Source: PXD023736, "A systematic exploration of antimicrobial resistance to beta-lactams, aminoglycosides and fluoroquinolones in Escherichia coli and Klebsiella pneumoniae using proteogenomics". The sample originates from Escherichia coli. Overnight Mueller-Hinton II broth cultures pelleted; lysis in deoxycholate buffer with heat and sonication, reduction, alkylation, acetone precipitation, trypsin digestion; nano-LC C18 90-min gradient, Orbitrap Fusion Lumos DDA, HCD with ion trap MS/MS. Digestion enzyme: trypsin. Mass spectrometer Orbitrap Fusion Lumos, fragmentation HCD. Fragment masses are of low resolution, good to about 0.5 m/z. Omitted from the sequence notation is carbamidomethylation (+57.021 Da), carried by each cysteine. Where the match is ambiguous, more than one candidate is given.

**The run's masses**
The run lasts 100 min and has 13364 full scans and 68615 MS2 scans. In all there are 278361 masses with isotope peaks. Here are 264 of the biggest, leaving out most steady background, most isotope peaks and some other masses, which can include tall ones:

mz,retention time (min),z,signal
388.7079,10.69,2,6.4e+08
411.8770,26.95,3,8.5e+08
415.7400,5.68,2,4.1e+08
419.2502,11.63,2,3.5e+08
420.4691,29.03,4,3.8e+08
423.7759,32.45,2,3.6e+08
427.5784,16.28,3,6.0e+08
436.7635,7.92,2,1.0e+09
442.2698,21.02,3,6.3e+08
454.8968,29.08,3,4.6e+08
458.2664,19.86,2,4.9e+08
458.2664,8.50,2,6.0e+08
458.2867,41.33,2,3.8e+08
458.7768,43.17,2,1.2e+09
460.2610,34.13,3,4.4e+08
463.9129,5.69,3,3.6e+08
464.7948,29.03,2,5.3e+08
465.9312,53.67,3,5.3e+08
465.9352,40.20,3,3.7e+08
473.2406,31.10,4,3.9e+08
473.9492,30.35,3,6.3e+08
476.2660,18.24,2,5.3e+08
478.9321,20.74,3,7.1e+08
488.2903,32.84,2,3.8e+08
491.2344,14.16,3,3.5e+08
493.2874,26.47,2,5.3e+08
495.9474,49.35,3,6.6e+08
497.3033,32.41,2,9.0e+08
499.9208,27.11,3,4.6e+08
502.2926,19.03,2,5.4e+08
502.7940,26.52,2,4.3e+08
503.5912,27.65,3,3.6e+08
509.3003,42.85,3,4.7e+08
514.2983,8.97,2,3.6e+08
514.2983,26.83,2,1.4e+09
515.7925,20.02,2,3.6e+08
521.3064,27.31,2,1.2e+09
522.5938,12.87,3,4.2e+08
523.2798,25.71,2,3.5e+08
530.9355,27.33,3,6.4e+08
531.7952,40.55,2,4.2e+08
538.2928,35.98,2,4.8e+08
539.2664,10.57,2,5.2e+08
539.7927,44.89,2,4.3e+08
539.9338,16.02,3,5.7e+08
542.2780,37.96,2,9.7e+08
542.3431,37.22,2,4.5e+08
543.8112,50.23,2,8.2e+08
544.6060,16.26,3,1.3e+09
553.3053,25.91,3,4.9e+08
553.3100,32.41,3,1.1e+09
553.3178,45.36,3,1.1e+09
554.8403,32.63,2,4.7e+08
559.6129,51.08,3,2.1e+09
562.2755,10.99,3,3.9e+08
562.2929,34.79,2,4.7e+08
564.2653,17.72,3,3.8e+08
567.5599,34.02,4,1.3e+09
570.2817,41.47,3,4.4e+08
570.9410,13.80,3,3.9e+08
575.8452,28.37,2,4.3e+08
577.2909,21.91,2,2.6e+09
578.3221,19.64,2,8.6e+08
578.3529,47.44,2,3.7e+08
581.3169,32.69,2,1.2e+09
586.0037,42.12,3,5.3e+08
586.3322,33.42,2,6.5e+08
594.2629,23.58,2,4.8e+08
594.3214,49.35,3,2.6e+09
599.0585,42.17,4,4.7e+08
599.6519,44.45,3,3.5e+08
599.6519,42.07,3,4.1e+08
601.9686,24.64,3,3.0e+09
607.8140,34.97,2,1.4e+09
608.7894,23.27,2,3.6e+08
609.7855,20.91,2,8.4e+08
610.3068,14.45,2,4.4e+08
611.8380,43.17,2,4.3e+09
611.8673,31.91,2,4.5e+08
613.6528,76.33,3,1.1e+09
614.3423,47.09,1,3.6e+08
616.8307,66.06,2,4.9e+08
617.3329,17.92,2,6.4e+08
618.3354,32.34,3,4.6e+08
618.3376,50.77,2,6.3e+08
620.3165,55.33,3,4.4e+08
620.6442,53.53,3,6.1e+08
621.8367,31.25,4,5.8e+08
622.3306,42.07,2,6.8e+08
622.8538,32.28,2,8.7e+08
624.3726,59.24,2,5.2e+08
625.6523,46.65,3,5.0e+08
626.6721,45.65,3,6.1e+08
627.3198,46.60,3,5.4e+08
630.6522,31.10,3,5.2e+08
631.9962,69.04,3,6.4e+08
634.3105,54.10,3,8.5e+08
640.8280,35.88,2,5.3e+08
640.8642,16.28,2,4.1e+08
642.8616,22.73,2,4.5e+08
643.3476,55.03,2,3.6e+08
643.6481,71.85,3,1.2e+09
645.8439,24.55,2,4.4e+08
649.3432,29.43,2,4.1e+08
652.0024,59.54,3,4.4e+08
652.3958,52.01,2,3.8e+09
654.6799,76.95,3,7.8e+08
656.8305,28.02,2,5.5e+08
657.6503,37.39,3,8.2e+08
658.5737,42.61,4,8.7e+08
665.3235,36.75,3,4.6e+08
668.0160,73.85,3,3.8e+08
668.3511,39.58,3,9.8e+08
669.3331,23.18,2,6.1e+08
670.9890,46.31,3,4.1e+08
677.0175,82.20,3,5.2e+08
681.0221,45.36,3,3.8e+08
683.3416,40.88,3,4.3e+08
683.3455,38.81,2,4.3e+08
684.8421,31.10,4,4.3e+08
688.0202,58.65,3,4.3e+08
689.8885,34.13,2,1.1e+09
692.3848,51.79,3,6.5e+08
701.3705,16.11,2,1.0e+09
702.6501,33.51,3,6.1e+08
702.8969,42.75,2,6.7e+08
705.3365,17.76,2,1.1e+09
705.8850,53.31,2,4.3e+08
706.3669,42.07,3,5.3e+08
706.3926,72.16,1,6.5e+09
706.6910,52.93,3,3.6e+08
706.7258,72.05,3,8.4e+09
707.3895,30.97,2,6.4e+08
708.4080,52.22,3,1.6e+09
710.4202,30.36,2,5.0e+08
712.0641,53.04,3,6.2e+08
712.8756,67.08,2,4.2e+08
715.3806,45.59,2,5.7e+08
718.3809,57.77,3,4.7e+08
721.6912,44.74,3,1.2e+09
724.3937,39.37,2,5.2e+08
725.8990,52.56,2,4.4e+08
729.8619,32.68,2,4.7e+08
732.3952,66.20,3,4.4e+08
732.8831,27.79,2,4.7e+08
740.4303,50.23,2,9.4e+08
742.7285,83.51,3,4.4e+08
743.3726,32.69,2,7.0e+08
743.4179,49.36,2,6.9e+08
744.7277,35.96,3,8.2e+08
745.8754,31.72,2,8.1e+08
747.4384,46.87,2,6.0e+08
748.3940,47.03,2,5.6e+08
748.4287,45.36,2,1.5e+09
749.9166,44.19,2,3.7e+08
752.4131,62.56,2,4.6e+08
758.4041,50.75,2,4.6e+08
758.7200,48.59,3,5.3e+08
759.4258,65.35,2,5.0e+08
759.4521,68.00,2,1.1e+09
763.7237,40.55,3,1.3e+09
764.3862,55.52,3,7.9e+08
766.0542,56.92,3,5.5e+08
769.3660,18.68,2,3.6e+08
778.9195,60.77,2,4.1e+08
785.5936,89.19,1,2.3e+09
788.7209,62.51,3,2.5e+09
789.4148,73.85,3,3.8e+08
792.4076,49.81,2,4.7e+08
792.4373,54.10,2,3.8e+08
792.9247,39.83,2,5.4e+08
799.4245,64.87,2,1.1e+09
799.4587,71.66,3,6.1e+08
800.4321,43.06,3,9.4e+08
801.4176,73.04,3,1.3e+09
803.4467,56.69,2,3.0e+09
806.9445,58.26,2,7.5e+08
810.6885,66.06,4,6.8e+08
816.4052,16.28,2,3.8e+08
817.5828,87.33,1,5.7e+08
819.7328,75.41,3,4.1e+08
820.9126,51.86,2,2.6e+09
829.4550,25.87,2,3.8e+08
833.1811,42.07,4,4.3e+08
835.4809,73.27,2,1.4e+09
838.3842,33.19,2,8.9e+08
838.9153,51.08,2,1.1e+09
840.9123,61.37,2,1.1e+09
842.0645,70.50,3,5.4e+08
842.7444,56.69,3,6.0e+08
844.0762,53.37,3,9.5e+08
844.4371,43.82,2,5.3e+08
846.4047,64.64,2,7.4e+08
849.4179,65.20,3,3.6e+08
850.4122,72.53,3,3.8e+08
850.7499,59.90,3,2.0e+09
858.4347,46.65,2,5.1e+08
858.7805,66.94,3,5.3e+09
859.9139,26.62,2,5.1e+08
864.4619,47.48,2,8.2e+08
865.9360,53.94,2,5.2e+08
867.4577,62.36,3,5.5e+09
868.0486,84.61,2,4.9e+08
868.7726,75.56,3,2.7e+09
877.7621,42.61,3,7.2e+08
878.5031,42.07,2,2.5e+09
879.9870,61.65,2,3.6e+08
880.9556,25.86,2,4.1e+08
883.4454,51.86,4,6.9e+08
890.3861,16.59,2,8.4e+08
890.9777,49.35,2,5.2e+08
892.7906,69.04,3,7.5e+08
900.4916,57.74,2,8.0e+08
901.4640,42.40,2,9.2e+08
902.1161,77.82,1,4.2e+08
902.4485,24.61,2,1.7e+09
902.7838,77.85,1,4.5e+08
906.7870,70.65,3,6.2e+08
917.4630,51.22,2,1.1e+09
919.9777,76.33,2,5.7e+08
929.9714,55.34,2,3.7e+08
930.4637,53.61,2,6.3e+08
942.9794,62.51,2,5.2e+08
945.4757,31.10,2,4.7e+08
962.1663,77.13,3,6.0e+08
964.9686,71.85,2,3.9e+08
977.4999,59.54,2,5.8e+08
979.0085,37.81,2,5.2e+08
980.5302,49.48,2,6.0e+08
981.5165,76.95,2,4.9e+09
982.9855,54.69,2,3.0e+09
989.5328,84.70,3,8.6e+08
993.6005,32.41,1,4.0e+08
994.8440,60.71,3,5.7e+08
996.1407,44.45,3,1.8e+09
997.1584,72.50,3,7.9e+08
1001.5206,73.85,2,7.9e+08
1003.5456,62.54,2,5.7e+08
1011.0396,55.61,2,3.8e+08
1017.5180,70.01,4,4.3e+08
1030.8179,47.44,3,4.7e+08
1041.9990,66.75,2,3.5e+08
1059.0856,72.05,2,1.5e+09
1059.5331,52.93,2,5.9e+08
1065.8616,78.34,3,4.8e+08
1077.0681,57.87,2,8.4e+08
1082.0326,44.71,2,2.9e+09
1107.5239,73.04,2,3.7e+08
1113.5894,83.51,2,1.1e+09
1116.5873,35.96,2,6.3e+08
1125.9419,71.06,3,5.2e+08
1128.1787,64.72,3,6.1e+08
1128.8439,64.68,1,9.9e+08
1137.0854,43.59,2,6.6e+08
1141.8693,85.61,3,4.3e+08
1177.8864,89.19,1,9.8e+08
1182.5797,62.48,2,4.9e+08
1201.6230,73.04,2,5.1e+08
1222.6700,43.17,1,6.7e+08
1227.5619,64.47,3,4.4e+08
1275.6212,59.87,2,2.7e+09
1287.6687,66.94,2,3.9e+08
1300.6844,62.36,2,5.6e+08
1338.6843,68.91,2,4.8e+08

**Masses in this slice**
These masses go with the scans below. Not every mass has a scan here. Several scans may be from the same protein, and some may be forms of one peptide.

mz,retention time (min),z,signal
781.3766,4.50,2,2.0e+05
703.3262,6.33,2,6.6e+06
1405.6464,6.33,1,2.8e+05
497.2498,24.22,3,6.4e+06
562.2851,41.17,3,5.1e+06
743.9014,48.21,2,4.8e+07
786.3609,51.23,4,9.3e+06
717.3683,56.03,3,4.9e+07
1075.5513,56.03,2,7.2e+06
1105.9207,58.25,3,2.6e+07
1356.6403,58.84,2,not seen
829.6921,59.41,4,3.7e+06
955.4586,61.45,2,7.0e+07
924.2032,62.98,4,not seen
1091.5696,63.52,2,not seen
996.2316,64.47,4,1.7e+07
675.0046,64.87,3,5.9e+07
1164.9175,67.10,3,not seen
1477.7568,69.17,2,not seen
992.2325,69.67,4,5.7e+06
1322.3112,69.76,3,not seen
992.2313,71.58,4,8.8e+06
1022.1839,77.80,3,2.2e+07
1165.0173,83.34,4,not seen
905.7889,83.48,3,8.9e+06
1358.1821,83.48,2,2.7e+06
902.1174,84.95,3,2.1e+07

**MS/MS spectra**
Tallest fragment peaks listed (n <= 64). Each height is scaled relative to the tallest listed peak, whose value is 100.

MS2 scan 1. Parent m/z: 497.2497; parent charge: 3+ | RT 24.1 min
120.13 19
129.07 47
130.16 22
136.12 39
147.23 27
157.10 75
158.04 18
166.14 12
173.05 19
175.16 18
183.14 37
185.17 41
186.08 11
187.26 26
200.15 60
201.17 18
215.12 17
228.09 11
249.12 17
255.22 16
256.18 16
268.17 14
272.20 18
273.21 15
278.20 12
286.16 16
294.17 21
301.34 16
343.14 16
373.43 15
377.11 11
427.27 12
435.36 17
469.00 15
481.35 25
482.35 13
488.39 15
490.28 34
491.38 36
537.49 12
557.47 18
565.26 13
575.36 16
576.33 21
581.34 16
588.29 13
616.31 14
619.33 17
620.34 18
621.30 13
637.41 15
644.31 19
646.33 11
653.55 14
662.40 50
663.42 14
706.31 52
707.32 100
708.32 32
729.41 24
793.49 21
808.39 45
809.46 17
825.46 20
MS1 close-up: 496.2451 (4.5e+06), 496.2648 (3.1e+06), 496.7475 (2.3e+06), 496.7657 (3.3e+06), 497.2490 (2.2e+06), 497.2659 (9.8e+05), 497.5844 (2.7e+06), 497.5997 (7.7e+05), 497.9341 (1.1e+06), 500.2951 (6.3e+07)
Peptide call: ALTLEHYPGMTEK
Probability: 0.99
Peak assignments: 129.07 [y_1-H2O], 136.12 [Y immonium], 147.23 [y_1], 157.10 [a_2], 185.17 [b_2], 268.17 [b_3-H2O], 286.16 [b_3], 377.11 [y_3], 491.38 [parent-H2O+++], 557.47 [b_10++], 565.26 [y_5], 653.55 [y_11++], 662.40 [y_6], 663.42 [y_6 iso1], 825.46 [y_7]

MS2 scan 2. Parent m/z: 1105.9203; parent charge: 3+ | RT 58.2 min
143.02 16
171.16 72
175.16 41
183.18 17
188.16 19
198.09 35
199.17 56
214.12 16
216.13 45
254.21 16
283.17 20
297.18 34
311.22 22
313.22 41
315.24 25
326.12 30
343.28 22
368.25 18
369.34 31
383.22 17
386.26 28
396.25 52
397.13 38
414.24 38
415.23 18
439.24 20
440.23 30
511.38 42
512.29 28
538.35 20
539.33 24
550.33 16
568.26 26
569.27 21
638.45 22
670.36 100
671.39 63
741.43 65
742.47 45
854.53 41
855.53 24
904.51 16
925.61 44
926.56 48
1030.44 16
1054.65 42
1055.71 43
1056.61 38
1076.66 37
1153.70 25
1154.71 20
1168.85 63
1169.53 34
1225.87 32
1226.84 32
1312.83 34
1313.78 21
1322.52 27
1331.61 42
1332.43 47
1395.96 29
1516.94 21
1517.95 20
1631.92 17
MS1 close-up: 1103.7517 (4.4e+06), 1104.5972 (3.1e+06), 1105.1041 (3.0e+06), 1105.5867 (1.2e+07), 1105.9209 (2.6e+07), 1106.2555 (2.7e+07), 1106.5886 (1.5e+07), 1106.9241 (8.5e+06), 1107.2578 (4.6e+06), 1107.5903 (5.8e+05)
Peptide call: unknown

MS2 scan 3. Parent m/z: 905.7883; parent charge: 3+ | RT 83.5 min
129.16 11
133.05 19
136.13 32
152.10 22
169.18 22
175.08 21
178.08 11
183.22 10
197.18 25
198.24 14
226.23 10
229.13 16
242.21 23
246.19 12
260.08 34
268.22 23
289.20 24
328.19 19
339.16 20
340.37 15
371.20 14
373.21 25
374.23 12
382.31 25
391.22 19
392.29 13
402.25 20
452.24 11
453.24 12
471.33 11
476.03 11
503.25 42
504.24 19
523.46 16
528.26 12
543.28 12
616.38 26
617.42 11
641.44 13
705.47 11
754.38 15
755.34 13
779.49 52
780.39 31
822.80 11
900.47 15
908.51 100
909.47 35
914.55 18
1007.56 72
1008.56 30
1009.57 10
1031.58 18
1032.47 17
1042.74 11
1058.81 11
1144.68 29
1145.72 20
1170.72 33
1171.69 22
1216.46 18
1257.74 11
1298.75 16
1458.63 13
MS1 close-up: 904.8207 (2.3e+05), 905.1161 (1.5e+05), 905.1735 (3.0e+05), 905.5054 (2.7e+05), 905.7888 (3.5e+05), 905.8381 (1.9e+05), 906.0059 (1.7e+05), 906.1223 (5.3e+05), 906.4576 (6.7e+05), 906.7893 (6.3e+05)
Peptide call: DGSMIGLNKDILCQYVEYITNIR
Probability: 0.99
Peak assignments: 136.13 [Y immonium], 175.08 [y_1], 260.08 [b_3], 373.21 [b_4-H2O], 391.22 [b_4], 402.25 [y_3], 503.25 [y_4], 543.28 [b_6-H2O], 616.38 [y_5], 617.42 [y_5 iso1], 779.49 [y_6], 780.39 [y_6 iso1], 900.47 [y_14++], 908.51 [y_7], 909.47 [y_7 iso1], 1007.56 [y_8], 1008.56 [y_8 iso1], 1031.58 [b_10], 1144.68 [b_11], 1145.72 [b_11 iso1], 1170.72 [y_9], 1171.69 [y_9 iso1], 1257.74 [b_12], 1298.75 [y_10], 1458.63 [y_11]

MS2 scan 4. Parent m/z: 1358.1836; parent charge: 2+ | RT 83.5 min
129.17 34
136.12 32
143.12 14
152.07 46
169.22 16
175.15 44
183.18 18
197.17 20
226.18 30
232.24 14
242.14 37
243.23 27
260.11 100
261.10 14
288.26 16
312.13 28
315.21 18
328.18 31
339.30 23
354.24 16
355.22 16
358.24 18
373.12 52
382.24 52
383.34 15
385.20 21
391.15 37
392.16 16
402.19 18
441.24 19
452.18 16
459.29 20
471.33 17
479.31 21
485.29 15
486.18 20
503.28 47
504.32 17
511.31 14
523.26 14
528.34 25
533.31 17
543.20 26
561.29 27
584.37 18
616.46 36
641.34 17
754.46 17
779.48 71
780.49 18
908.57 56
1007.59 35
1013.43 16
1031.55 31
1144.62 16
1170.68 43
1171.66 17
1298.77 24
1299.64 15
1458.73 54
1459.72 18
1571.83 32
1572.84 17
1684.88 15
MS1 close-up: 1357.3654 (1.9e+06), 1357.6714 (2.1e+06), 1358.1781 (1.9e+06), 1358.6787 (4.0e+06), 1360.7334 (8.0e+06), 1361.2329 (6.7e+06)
Same neutral mass as scan 3, at another charge and at about the same time. Shared peaks include that scan's y_4, y_5, y_6, y_7, y_8, y_9, y_10 and y_11.
Peptide call: DGSMIGLNKDILCQYVEYITNIR
Probability: 0.99
Peak assignments: 136.12 [Y immonium], 175.15 [y_1], 232.24 [a_3], 242.14 [b_3-H2O], 260.11 [b_3], 288.26 [y_2], 373.12 [b_4-H2O], 385.20 [y_3-NH3], 391.15 [b_4], 402.19 [y_3], 485.29 [y_4-H2O], 486.18 [b_5-H2O], 503.28 [y_4], 533.31 [a_6], 543.20 [b_6-H2O], 561.29 [b_6], 616.46 [y_5], 779.48 [y_6], 780.49 [y_6 iso1], 908.57 [y_7], 1007.59 [y_8], 1013.43 [b_10-H2O], 1031.55 [b_10], 1144.62 [b_11], 1170.68 [y_9], 1171.66 [y_9 iso1], 1298.77 [y_10], 1299.64 [y_10 iso1], 1458.73 [y_11], 1459.72 [y_11 iso1], 1571.83 [y_12], 1572.84 [y_12 iso1], 1684.88 [y_13]

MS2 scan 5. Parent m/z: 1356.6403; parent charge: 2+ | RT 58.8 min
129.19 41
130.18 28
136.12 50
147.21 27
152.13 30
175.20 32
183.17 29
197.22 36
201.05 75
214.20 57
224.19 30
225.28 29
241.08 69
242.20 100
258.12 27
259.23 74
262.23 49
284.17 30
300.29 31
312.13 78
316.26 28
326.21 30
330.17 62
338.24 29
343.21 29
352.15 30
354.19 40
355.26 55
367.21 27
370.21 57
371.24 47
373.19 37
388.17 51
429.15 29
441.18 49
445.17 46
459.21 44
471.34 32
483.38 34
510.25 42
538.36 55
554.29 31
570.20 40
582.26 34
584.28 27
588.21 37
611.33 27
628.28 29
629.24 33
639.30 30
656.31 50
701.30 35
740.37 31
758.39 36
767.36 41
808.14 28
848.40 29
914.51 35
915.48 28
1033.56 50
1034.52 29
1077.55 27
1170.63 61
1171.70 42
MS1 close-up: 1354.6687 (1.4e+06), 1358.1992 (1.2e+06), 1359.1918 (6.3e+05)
Peptide call: EAEEELGIAGVPFAEHGQFYFEDK
Probability: 0.90
Peak assignments: 129.19 [y_1-H2O], 136.12 [Y immonium], 147.21 [y_1], 183.17 [b_2-H2O], 201.05 [b_2], 262.23 [y_2], 330.17 [b_3], 459.21 [b_4], 538.36 [y_4], 588.21 [b_5], 701.30 [y_5 or b_6], 740.37 [b_7-H2O], 758.39 [b_7], 808.14 [y_13++], 848.40 [y_6], 1033.56 [y_8], 1034.52 [y_8 iso1], 1170.63 [y_9], 1171.70 [y_9 iso1]

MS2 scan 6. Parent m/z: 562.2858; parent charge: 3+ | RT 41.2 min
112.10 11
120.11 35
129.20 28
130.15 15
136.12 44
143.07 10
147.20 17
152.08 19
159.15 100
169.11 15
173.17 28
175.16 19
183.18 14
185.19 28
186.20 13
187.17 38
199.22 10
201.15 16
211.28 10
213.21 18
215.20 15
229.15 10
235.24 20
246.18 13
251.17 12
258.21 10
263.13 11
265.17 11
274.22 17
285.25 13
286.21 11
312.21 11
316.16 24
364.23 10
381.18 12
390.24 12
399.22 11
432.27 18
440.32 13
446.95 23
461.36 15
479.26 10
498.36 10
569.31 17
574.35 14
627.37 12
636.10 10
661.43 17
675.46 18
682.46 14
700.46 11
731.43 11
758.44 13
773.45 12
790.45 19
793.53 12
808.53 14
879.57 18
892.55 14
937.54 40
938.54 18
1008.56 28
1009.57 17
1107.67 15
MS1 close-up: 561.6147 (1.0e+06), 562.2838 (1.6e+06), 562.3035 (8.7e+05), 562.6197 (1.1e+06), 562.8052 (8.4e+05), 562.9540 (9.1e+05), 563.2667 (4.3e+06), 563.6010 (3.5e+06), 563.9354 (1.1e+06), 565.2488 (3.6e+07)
Peptide call: VN[Deamidated]AEYVEAFTKGEVK
Probability: 0.99
Peak assignments: 120.11 [F immonium], 136.12 [Y immonium], 147.20 [y_1], 187.17 [a_2], 215.20 [b_2], 229.15 [y_2-NH3], 246.18 [y_2], 258.21 [a_3], 432.27 [y_4], 440.32 [y_8++], 636.10 [y_11++], 661.43 [y_6], 700.46 [y_12++], 793.53 [y_14++], 808.53 [y_7], 879.57 [y_8], 1008.56 [y_9], 1009.57 [y_9 iso1], 1107.67 [y_10]

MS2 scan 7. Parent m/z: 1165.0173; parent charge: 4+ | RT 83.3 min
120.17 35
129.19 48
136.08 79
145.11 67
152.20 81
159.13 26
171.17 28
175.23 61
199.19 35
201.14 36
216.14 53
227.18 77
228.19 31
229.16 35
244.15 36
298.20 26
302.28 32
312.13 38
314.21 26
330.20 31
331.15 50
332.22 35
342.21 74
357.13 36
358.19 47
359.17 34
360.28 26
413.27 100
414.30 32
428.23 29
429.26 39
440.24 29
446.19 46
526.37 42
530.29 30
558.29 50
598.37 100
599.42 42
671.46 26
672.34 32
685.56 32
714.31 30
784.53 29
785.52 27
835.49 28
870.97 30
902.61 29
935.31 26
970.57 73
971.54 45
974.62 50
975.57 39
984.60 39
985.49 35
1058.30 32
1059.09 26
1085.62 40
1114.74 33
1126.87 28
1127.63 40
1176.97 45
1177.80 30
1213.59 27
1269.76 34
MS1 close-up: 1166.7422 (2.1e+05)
Peptide call: SGADDPEMAEIAEECKQECYDLFVQAAQQEKDWADYLFR via the M+1 peak
Probability: 0.85
Alternatives: another sequence or form [0.15]
Peak assignments: 120.17 [F immonium], 136.08 [Y immonium], 145.11 [b_2], 159.13 [W immonium], 175.23 [y_1], 216.14 [b_3], 331.15 [b_4], 428.23 [b_5-H2O], 446.19 [b_5], 598.37 [y_4], 599.42 [y_4 iso1], 672.34 [b_7], 784.53 [y_6], 835.49 [y_13++], 870.97 [y_14++], 935.31 [y_15++], 970.57 [y_7], 971.54 [y_7 iso1], 1085.62 [y_8], 1213.59 [y_9]

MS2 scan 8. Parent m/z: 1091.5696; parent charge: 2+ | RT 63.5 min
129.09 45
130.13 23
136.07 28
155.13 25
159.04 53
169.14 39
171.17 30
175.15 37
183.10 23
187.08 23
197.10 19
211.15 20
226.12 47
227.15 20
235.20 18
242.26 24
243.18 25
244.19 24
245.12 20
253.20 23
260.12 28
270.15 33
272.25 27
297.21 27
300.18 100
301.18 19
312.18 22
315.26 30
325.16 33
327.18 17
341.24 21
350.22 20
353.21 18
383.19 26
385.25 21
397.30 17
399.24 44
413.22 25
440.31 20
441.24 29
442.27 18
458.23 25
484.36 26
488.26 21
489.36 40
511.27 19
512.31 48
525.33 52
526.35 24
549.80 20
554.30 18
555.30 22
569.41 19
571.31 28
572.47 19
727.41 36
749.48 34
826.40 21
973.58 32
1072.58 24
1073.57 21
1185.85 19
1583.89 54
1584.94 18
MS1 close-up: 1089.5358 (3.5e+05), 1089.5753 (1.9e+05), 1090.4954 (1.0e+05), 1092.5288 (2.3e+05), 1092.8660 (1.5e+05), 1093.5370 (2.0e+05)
Peptide call: IGELWPGDEIVFVGVTSAHR
Probability: 0.99
Peak assignments: 159.04 [W immonium], 171.17 [b_2], 175.15 [y_1], 272.25 [a_3], 300.18 [b_3], 312.18 [y_2], 383.19 [y_3], 385.25 [a_4], 413.22 [b_4], 554.30 [y_5-NH3], 571.31 [y_5], 727.41 [y_7], 826.40 [y_8], 973.58 [y_9], 1072.58 [y_10], 1583.89 [y_15], 1584.94 [y_15 iso1]

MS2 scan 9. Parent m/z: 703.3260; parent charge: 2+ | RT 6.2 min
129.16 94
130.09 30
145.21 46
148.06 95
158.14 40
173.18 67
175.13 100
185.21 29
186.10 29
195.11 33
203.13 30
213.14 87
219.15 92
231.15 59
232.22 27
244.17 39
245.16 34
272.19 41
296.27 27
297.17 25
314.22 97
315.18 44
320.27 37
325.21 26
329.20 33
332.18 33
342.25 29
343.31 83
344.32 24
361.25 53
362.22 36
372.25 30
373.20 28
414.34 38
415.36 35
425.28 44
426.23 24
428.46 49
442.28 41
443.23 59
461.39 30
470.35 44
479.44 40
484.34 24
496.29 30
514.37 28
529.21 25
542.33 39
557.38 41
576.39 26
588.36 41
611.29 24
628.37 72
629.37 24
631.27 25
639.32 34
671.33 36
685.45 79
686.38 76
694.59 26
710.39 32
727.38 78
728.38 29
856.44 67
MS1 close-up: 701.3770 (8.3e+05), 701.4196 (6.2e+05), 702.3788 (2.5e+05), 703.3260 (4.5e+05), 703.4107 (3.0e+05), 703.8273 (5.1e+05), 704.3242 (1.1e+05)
Peptide call: NAKNEAVETETAE
Probability: 0.99
Peak assignments: 148.06 [y_1], 158.14 [a_2], 186.10 [b_2], 219.15 [y_2], 296.27 [b_3-H2O], 314.22 [b_3], 320.27 [y_3], 529.21 [a_5], 557.38 [b_5], 611.29 [b_6-NH3], 628.37 [b_6], 629.37 [b_6 iso1], 694.59 [parent-H2O++], 727.38 [b_7], 728.38 [b_7 iso1], 856.44 [b_8]

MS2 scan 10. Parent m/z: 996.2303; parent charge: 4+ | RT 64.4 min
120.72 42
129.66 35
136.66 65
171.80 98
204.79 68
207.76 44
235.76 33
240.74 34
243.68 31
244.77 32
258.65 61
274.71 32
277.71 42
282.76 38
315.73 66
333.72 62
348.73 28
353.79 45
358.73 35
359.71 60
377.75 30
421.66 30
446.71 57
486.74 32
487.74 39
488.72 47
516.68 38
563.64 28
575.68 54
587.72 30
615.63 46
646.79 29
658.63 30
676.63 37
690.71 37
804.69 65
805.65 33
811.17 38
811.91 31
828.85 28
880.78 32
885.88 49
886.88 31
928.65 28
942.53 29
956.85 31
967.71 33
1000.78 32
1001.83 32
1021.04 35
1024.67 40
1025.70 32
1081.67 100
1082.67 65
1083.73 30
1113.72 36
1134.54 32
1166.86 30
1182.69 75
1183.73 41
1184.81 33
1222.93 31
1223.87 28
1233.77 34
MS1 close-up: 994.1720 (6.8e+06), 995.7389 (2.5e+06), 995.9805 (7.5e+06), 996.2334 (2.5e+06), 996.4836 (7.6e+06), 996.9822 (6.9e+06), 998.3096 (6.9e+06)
Peptide call: IGSFEAALLAYVDRDHAPLM[Oxidation]QEINQTGGYNDEIEGK via the M+1 peak
Probability: 0.20
Alternatives: IGSFEAALLAYVDR[Deamidated]DHAPLM[Oxidation]QEINQTGGYNDEIEGK [0.10]; another sequence or form [0.70]
Peak assignments (best match): 446.71 [y_4], 575.68 [y_5], 676.63 [b_7], 690.71 [y_6], 804.69 [y_7], 805.65 [y_7 iso1], 811.91 [b_15++], 967.71 [y_8], 1024.67 [y_9], 1025.70 [y_9 iso1], 1081.67 [y_10], 1082.67 [y_10 iso1], 1182.69 [y_11], 1183.73 [y_11 iso1], 1222.93 [b_22++]

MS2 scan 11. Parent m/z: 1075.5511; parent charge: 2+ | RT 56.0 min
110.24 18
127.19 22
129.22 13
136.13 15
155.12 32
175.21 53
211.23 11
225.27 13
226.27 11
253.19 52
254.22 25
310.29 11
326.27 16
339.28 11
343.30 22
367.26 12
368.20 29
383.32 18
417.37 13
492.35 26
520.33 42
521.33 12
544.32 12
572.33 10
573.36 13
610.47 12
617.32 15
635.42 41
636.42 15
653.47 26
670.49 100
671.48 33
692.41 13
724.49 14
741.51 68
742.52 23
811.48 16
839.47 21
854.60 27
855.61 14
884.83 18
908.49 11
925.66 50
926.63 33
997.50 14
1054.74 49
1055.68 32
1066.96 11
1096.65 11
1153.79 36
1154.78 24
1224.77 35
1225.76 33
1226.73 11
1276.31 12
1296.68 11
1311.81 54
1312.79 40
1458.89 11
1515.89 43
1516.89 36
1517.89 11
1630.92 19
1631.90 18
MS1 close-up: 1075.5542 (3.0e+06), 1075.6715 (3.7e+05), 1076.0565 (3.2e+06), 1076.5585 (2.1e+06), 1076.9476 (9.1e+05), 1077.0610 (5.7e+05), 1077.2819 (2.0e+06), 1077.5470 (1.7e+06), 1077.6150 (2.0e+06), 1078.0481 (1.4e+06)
Peptide call: GPLDHDGFSAVEAIAPGVIER
Probability: 0.99
Peak assignments: 110.24 [H immonium], 127.19 [a_2], 155.12 [b_2], 175.21 [y_1], 383.32 [b_4], 417.37 [y_3], 492.35 [a_5], 520.33 [b_5], 521.33 [b_5 iso1], 573.36 [y_5], 617.32 [b_6-H2O], 635.42 [b_6], 636.42 [b_6 iso1], 653.47 [y_6-NH3], 670.49 [y_6], 671.48 [y_6 iso1], 692.41 [b_7], 724.49 [y_7-NH3], 741.51 [y_7], 742.52 [y_7 iso1], 811.48 [a_8], 839.47 [b_8], 854.60 [y_8], 855.61 [y_8 iso1], 884.83 [y_17++], 908.49 [b_9-H2O], 925.66 [y_9], 926.63 [y_9 iso1], 997.50 [b_10], 1054.74 [y_10], 1055.68 [y_10 iso1], 1066.96 [parent-H2O++], 1096.65 [b_11], 1153.79 [y_11], 1154.78 [y_11 iso1], 1224.77 [y_12], 1225.76 [y_12 iso1], 1296.68 [b_13], 1311.81 [y_13], 1312.79 [y_13 iso1], 1458.89 [y_14], 1515.89 [y_15], 1516.89 [y_15 iso1], 1630.92 [y_16], 1631.90 [y_16 iso1]

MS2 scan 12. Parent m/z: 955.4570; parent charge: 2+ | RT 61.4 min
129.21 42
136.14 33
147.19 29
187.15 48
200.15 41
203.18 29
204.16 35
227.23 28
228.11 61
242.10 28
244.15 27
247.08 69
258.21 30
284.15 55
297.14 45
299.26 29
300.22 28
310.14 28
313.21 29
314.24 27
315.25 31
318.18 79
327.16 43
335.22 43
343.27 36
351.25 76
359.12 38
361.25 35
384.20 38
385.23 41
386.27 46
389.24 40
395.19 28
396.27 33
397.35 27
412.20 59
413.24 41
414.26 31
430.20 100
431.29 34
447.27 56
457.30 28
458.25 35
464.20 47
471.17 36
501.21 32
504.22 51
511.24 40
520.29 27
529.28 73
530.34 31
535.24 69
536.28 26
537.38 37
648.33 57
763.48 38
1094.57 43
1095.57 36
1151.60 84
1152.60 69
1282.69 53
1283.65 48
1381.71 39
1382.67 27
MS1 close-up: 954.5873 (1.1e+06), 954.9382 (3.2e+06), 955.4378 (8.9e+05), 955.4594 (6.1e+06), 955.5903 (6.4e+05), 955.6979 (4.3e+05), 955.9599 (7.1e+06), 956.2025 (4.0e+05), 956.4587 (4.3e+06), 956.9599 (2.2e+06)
Peptide call: DSVGAVVMGPYADLAEGMK
Probability: 0.99
Peak assignments: 129.21 [y_1-H2O], 136.14 [Y immonium], 147.19 [y_1], 203.18 [b_2], 284.15 [b_3-H2O], 335.22 [y_3], 359.12 [b_4], 412.20 [b_5-H2O], 430.20 [b_5], 431.29 [b_5 iso1], 464.20 [y_4], 511.24 [b_6-H2O], 529.28 [b_6], 530.34 [b_6 iso1], 535.24 [y_5], 536.28 [y_5 iso1], 648.33 [y_6], 763.48 [y_7], 1094.57 [y_10], 1095.57 [y_10 iso1], 1151.60 [y_11], 1152.60 [y_11 iso1], 1282.69 [y_12], 1283.65 [y_12 iso1], 1381.71 [y_13], 1382.67 [y_13 iso1]

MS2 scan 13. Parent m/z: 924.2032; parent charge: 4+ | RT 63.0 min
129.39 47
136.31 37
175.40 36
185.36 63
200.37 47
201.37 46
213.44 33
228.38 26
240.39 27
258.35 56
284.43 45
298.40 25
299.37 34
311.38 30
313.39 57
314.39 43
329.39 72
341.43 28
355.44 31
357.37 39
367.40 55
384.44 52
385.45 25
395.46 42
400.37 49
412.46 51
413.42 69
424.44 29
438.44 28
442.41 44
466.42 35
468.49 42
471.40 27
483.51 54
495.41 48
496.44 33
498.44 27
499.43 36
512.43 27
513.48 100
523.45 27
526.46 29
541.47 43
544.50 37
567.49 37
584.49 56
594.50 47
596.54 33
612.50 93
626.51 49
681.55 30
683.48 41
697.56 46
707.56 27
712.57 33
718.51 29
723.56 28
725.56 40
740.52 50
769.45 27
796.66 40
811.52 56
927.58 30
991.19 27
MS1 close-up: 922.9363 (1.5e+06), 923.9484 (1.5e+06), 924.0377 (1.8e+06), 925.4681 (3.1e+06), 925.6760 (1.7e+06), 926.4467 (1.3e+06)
Peptide call: no peptide assigned

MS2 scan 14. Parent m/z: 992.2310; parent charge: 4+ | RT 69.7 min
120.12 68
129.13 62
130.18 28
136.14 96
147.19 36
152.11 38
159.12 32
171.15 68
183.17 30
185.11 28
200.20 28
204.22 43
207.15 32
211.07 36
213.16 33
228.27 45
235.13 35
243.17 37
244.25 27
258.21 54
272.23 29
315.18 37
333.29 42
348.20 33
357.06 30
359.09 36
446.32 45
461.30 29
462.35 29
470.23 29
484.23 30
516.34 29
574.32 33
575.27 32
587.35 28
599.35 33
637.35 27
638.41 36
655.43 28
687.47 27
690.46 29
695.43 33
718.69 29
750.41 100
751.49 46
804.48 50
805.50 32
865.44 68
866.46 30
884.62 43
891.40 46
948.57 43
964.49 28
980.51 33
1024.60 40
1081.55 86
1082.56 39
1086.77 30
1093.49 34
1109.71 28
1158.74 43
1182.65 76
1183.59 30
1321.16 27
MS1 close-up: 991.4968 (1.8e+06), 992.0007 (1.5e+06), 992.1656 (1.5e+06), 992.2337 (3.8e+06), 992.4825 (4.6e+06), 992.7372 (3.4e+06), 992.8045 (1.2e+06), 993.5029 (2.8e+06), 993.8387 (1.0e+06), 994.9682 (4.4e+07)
Peptide call: IGSFEAALLAYVDRDHAPLMQEINQTGGYNDEIEGK via the M+1 peak
Probability: 0.15
Alternatives: IGSFEAALLAYVDR[Deamidated]DHAPLMQEINQTGGYNDEIEGK [0.15]; another sequence or form [0.70]
Peak assignments (best match): 120.12 [F immonium], 129.13 [y_1-H2O], 136.14 [Y immonium], 147.19 [y_1], 171.15 [b_2], 204.22 [y_2], 258.21 [b_3], 333.29 [y_3], 446.32 [y_4], 516.34 [b_5-H2O], 587.35 [b_6-H2O], 690.46 [y_6], 804.48 [y_7], 805.50 [y_7 iso1], 1024.60 [y_9], 1081.55 [y_10], 1082.56 [y_10 iso1], 1182.65 [y_11], 1183.59 [y_11 iso1]

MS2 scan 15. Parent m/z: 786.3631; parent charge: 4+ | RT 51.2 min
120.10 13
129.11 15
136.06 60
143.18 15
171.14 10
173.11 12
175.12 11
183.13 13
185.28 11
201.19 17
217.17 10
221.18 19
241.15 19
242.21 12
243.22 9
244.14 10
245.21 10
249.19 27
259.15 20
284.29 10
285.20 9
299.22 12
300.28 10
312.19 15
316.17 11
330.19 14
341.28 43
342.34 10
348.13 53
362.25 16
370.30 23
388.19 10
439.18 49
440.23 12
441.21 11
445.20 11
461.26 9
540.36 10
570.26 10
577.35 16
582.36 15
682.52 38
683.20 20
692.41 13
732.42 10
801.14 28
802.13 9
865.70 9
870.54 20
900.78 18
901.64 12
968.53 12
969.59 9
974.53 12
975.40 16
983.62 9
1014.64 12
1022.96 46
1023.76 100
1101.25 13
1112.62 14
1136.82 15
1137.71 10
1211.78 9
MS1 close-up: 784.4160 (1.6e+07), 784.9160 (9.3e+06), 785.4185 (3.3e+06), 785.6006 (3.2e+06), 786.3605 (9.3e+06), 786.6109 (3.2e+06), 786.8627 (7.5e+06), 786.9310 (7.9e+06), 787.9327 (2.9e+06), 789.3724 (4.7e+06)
Compared with scan 5, the neutral mass is about 430.16 Da heavier. The peaks in common include scan 5's b_2 and b_3. Moved by the same mass, divided by the ion's charge: scan 5's y_1 to 577.35 (y_4 here), y_2 to 692.41 (y_5 here), y_4 to 968.53 (y_7 here), y_13++ to 1022.96 (y_16++ here).
Peptide call: EAEEELGIAGVPFAEHGQFYFEDKNCR
Probability: 0.99
Peak assignments: 120.10 [F immonium], 136.06 [Y immonium], 173.11 [a_2], 175.12 [y_1], 183.13 [b_2-H2O], 201.19 [b_2], 312.19 [b_3-H2O], 330.19 [b_3], 570.26 [b_5-H2O], 577.35 [y_4], 682.52 [y_16+++], 683.20 [b_6-H2O], 692.41 [y_5], 732.42 [y_11++], 801.14 [y_12++], 865.70 [y_13++], 900.78 [y_14++], 968.53 [y_7], 969.59 [y_7 iso1], 974.53 [y_15++], 1022.96 [y_16++], 1101.25 [y_18++], 1136.82 [y_19++]

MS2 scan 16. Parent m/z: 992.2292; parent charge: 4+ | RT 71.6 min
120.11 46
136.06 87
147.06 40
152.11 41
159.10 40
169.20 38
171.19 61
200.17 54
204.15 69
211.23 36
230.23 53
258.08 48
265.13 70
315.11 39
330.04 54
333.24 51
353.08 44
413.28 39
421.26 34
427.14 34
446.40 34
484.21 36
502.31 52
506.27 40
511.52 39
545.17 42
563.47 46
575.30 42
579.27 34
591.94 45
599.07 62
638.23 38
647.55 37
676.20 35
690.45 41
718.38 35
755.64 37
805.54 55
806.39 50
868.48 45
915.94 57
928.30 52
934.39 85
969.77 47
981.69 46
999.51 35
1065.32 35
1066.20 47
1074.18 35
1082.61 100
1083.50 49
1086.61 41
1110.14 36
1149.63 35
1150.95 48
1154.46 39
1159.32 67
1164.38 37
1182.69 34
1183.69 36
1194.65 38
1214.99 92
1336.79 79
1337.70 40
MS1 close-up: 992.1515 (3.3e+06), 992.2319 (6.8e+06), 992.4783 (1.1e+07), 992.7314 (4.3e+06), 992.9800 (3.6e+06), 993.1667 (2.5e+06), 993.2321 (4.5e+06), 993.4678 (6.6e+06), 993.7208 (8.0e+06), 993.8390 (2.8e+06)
Peptide call: IGSFEAALLAYVDRDHAPLMQEINQTGGYN[Deamidated]DEIEGK
Probability: 0.70
Alternatives: another sequence or form [0.30]
Peak assignments: 120.11 [F immonium], 136.06 [Y immonium], 147.06 [y_1], 171.19 [b_2], 204.15 [y_2], 230.23 [a_3], 258.08 [b_3], 333.24 [y_3], 446.40 [y_4], 575.30 [y_5], 690.45 [y_6], 805.54 [y_7], 1082.61 [y_10], 1083.50 [y_10 iso1], 1183.69 [y_11], 1214.99 [b_22++]

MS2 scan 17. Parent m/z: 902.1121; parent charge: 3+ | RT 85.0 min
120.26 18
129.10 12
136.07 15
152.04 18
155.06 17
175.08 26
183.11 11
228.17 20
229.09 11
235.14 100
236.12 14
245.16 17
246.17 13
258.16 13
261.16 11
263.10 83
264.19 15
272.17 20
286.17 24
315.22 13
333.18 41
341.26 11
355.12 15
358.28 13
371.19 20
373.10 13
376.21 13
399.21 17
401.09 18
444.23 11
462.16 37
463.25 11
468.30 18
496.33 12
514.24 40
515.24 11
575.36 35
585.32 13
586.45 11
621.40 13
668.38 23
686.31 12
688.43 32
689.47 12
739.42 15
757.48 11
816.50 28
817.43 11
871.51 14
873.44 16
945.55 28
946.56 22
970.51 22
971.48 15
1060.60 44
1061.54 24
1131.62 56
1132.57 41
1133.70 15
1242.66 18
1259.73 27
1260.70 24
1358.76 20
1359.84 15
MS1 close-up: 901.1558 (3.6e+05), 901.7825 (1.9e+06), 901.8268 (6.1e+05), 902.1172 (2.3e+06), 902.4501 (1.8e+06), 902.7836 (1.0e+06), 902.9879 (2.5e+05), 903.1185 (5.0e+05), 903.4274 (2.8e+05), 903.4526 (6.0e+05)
Peptide call: DFLPGMLDATAGGVVQADEQLLESAR via the M+1 peak
Probability: 0.60
Alternatives: DFLPGMLDATAGGVVQ[Deamidated]ADEQLLESAR [0.20]; another sequence or form [0.20]
Peak assignments (best match): 120.26 [F immonium], 175.08 [y_1], 228.17 [y_2-H2O], 235.14 [a_2], 245.16 [b_2-H2O], 246.17 [y_2], 263.10 [b_2], 315.22 [y_3-H2O], 333.18 [y_3], 358.28 [b_3-H2O], 376.21 [b_3], 444.23 [y_4-H2O], 462.16 [y_4], 463.25 [y_4 iso1], 575.36 [y_5], 688.43 [y_6], 689.47 [y_6 iso1], 816.50 [y_7], 817.43 [y_7 iso1], 945.55 [y_8], 1060.60 [y_9], 1131.62 [y_10], 1242.66 [y_11-NH3], 1259.73 [y_11], 1260.70 [y_11 iso1], 1358.76 [y_12], 1359.84 [y_12 iso1]

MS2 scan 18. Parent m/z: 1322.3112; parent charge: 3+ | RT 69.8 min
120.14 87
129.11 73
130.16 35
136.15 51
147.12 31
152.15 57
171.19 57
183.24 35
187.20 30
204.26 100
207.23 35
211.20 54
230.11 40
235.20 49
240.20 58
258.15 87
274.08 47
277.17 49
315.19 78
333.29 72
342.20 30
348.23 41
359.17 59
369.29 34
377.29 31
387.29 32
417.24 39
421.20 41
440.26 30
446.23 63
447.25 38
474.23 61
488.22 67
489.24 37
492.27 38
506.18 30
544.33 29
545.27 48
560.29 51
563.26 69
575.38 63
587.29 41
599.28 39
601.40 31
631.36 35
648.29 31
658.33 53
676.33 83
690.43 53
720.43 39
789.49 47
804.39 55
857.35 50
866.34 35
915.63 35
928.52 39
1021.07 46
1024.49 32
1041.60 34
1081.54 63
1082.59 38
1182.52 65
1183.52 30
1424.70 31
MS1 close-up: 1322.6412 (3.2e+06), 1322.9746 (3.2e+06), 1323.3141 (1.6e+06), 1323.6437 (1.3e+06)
Peptide call: IGSFEAALLAYVDRDHAPLMQEINQTGGYNDEIEGK
Probability: 0.90
Peak assignments: 120.14 [F immonium], 136.15 [Y immonium], 147.12 [y_1], 171.19 [b_2], 204.26 [y_2], 230.11 [a_3], 240.20 [b_3-H2O], 258.15 [b_3], 333.29 [y_3], 387.29 [b_4-H2O], 446.23 [y_4], 575.38 [y_5], 658.33 [b_7-H2O], 676.33 [b_7], 690.43 [y_6], 789.49 [b_8], 804.39 [y_7], 915.63 [b_17++], 1024.49 [y_9], 1081.54 [y_10], 1082.59 [y_10 iso1], 1182.52 [y_11], 1183.52 [y_11 iso1], 1424.70 [y_13]

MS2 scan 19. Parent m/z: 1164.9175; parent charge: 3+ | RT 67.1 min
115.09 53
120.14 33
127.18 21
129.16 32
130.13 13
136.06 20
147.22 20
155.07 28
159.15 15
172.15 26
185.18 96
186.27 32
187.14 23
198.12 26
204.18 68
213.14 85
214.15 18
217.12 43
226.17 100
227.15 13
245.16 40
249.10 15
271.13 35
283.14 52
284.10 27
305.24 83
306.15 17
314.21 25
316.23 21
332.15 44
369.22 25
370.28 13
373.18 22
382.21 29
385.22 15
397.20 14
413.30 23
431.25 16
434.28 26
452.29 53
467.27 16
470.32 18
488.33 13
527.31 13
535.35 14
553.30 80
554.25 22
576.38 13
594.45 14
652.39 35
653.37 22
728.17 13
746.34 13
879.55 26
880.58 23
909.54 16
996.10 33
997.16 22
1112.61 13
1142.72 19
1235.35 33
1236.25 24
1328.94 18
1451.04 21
Peptide call: IVVGPQPFSVGEEYPWLAERDEDGAVVTFTGK
Probability: 0.90
Peak assignments: 120.14 [F immonium], 129.16 [y_1-H2O], 136.06 [Y immonium], 147.22 [y_1], 159.15 [W immonium], 185.18 [a_2], 204.18 [y_2], 213.14 [b_2], 305.24 [y_3], 369.22 [b_4], 434.28 [y_4-H2O], 452.29 [y_4], 535.35 [y_5-H2O], 553.30 [y_5], 554.25 [y_5 iso1], 576.38 [b_6-H2O], 594.45 [b_6], 652.39 [y_6], 879.55 [y_9], 996.10 [y_18++], 1235.35 [y_22++]

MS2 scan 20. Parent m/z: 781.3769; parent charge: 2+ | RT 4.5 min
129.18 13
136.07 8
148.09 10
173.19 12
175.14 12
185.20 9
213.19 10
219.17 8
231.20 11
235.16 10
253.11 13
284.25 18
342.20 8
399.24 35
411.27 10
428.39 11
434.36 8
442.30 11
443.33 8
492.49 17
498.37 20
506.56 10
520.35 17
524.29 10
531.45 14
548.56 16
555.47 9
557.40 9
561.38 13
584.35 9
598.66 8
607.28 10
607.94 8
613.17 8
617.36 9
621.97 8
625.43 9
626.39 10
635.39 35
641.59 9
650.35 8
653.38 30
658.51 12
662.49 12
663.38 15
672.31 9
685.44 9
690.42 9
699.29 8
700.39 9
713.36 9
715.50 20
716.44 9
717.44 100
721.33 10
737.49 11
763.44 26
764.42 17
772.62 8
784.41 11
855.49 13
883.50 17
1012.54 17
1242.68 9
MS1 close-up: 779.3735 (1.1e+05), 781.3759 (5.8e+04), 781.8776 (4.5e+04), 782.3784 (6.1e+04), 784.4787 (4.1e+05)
Relative to scan 9, this peptide measures about 156.10 Da heavier. Shared peaks include that scan's y_1 and y_2. Shifted by that mass: scan 9's b_2 to 342.20 (b_3 here), b_5 to 713.36 (b_6 here), b_6 to 784.41 (b_7 here), b_7 to 883.50 (b_8 here), b_8 to 1012.54 (b_9 here).
Peptide call: RNAKNEAVETETAE
Probability: 0.99
Peak assignments: 129.18 [a_1], 148.09 [y_1], 219.17 [y_2], 253.11 [b_2-H2O], 342.20 [b_3], 442.30 [a_4 or b_8++], 584.35 [b_5], 685.44 [a_6], 713.36 [b_6], 772.62 [parent-H2O++], 784.41 [b_7], 883.50 [b_8], 1012.54 [b_9], 1242.68 [b_11]

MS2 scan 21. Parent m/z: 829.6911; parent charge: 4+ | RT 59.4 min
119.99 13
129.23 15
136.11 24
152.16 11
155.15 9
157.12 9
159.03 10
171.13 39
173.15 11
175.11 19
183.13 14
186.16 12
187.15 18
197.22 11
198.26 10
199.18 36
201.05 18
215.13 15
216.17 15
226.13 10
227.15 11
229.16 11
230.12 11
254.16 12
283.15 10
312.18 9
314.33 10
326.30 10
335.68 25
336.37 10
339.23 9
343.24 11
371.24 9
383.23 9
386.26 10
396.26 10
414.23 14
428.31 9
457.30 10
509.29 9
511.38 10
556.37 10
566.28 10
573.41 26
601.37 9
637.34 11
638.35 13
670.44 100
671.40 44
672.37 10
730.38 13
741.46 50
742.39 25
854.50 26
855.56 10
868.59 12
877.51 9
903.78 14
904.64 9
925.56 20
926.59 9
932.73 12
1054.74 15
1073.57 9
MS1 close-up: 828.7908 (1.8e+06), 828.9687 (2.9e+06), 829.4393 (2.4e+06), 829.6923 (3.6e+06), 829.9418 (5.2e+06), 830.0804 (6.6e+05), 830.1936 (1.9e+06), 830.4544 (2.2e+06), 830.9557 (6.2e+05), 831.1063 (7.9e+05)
Peptide call: VVNTLGAPIDGKGPLDHDGFSAVEAIAPGVIER via the M+1 peak
Probability: 0.40
Alternatives: another sequence or form [0.60]
Peak assignments: 119.99 [F immonium], 157.12 [y_1-H2O or b_3++], 171.13 [a_2], 175.11 [y_1], 199.18 [b_2], 335.68 [y_6++], 371.24 [y_7++], 386.26 [a_4], 396.26 [b_4-H2O], 414.23 [b_4], 509.29 [b_5-H2O], 556.37 [y_5-NH3 or a_6], 573.41 [y_5], 638.35 [b_7-NH3], 670.44 [y_6], 671.40 [y_6 iso1], 741.46 [y_7], 742.39 [y_7 iso1], 854.50 [y_8], 855.56 [y_8 iso1], 925.56 [y_9], 926.59 [y_9 iso1], 1054.74 [y_10]

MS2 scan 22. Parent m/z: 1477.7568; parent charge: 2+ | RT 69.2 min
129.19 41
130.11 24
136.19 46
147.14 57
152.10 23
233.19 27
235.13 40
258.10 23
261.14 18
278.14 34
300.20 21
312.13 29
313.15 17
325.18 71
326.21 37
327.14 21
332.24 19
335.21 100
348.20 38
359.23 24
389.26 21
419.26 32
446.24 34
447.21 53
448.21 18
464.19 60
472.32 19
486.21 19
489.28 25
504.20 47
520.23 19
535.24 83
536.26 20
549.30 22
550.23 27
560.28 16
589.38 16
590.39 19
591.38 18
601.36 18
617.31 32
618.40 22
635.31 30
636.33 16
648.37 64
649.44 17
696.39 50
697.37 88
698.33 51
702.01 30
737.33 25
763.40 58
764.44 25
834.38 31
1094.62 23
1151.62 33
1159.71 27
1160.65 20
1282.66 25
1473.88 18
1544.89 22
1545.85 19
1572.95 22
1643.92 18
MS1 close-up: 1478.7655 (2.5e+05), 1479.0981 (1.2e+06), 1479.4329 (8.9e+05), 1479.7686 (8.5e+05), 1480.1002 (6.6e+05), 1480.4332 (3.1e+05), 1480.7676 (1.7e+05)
Peptide call: YAIALNLERDSVGAVVMGPYADLAEGMK via the M+1 peak
Probability: 0.90
Peak assignments: 129.19 [y_1-H2O], 147.14 [y_1], 235.13 [b_2], 261.14 [y_2-NH3], 278.14 [y_2], 335.21 [y_3], 348.20 [b_3], 419.26 [b_4], 446.24 [y_4-H2O], 447.21 [y_4-NH3], 448.21 [y_4-NH3 iso1], 464.19 [y_4], 535.24 [y_5], 536.26 [y_5 iso1], 648.37 [y_6], 649.44 [y_6 iso1], 763.40 [y_7], 764.44 [y_7 iso1], 834.38 [y_8], 1094.62 [y_10], 1151.62 [y_11], 1159.71 [b_10], 1160.65 [b_10 iso1], 1282.66 [y_12], 1473.88 [b_14], 1544.89 [a_15], 1572.95 [b_15], 1643.92 [a_16]

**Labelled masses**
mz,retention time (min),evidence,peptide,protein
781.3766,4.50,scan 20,RNAKNEAVETETAE,yfcD
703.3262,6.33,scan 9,NAKNEAVETETAE,yfcD
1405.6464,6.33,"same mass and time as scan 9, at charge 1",NAKNEAVETETAE,yfcD
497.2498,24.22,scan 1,ALTLEHYPGMTEK,moaE
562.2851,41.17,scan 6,VN[Deamidated]AEYVEAFTKGEVK,atpA
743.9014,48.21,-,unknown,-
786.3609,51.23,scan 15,EAEEELGIAGVPFAEHGQFYFEDKNCR,yfcD
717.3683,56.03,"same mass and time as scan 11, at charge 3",GPLDHDGFSAVEAIAPGVIER,atpA
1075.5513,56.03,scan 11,GPLDHDGFSAVEAIAPGVIER,atpA
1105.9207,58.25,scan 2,unknown,-
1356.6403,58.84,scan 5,EAEEELGIAGVPFAEHGQFYFEDK,yfcD
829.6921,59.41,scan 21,VVNTLGAPIDGKGPLDHDGFSAVEAIAPGVIER via the M+1 peak (only a guess),"atpA, if the peptide is right"
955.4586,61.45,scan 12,DSVGAVVMGPYADLAEGMK,atpA
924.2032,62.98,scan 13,unknown,-
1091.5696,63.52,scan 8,IGELWPGDEIVFVGVTSAHR,moaE
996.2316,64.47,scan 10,IGSFEAALLAYVDRDHAPLM[Oxidation]QEINQTGGYNDEIEGK via the M+1 peak (only a guess),"atpA, if the peptide is right"
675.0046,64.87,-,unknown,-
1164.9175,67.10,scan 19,IVVGPQPFSVGEEYPWLAERDEDGAVVTFTGK,moaE
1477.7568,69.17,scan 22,YAIALNLERDSVGAVVMGPYADLAEGMK via the M+1 peak,atpA
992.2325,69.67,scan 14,IGSFEAALLAYVDRDHAPLMQEINQTGGYNDEIEGK via the M+1 peak (only a guess),"atpA, if the peptide is right"
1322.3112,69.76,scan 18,IGSFEAALLAYVDRDHAPLMQEINQTGGYNDEIEGK,atpA
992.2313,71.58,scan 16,IGSFEAALLAYVDRDHAPLMQEINQTGGYN[Deamidated]DEIEGK (uncertain),"atpA, if the peptide is right"
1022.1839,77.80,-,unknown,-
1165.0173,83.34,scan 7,SGADDPEMAEIAEECKQECYDLFVQAAQQEKDWADYLFR via the M+1 peak,nrdB
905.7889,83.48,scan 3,DGSMIGLNKDILCQYVEYITNIR,nrdB
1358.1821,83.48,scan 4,DGSMIGLNKDILCQYVEYITNIR,nrdB
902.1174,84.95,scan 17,DFLPGMLDATAGGVVQADEQLLESAR via the M+1 peak (uncertain),"yfcD, if the peptide is right"

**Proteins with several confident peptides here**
- Scans 1, 8 and 19: 3 peptides of Molybdopterin synthase catalytic subunit (moaE, P30749). These scans cover residues 6-37, 49-61 and 85-104 of its 150 residues.
- Scans 3, 4 and 7: 2 peptides of Ribonucleoside-diphosphate reductase 1 subunit beta (nrdB, P69925). These scans cover residues 255-316 of its 376 residues.
- Scans 5, 9, 15 and 20: 4 peptides of Uncharacterized Nudix hydrolase YfcD (yfcD, P65558). These scans cover residues 88-114 and 167-180 of its 180 residues. Scan 17 may belong here too.
- Scans 6, 11, 12, 18 and 22: 5 peptides of ATP synthase subunit alpha (atpA, P0ABB2). These scans cover residues 60-87, 119-139, 304-318 and 464-499 of its 513 residues. Scans 10, 14, 16 and 21 may belong here too.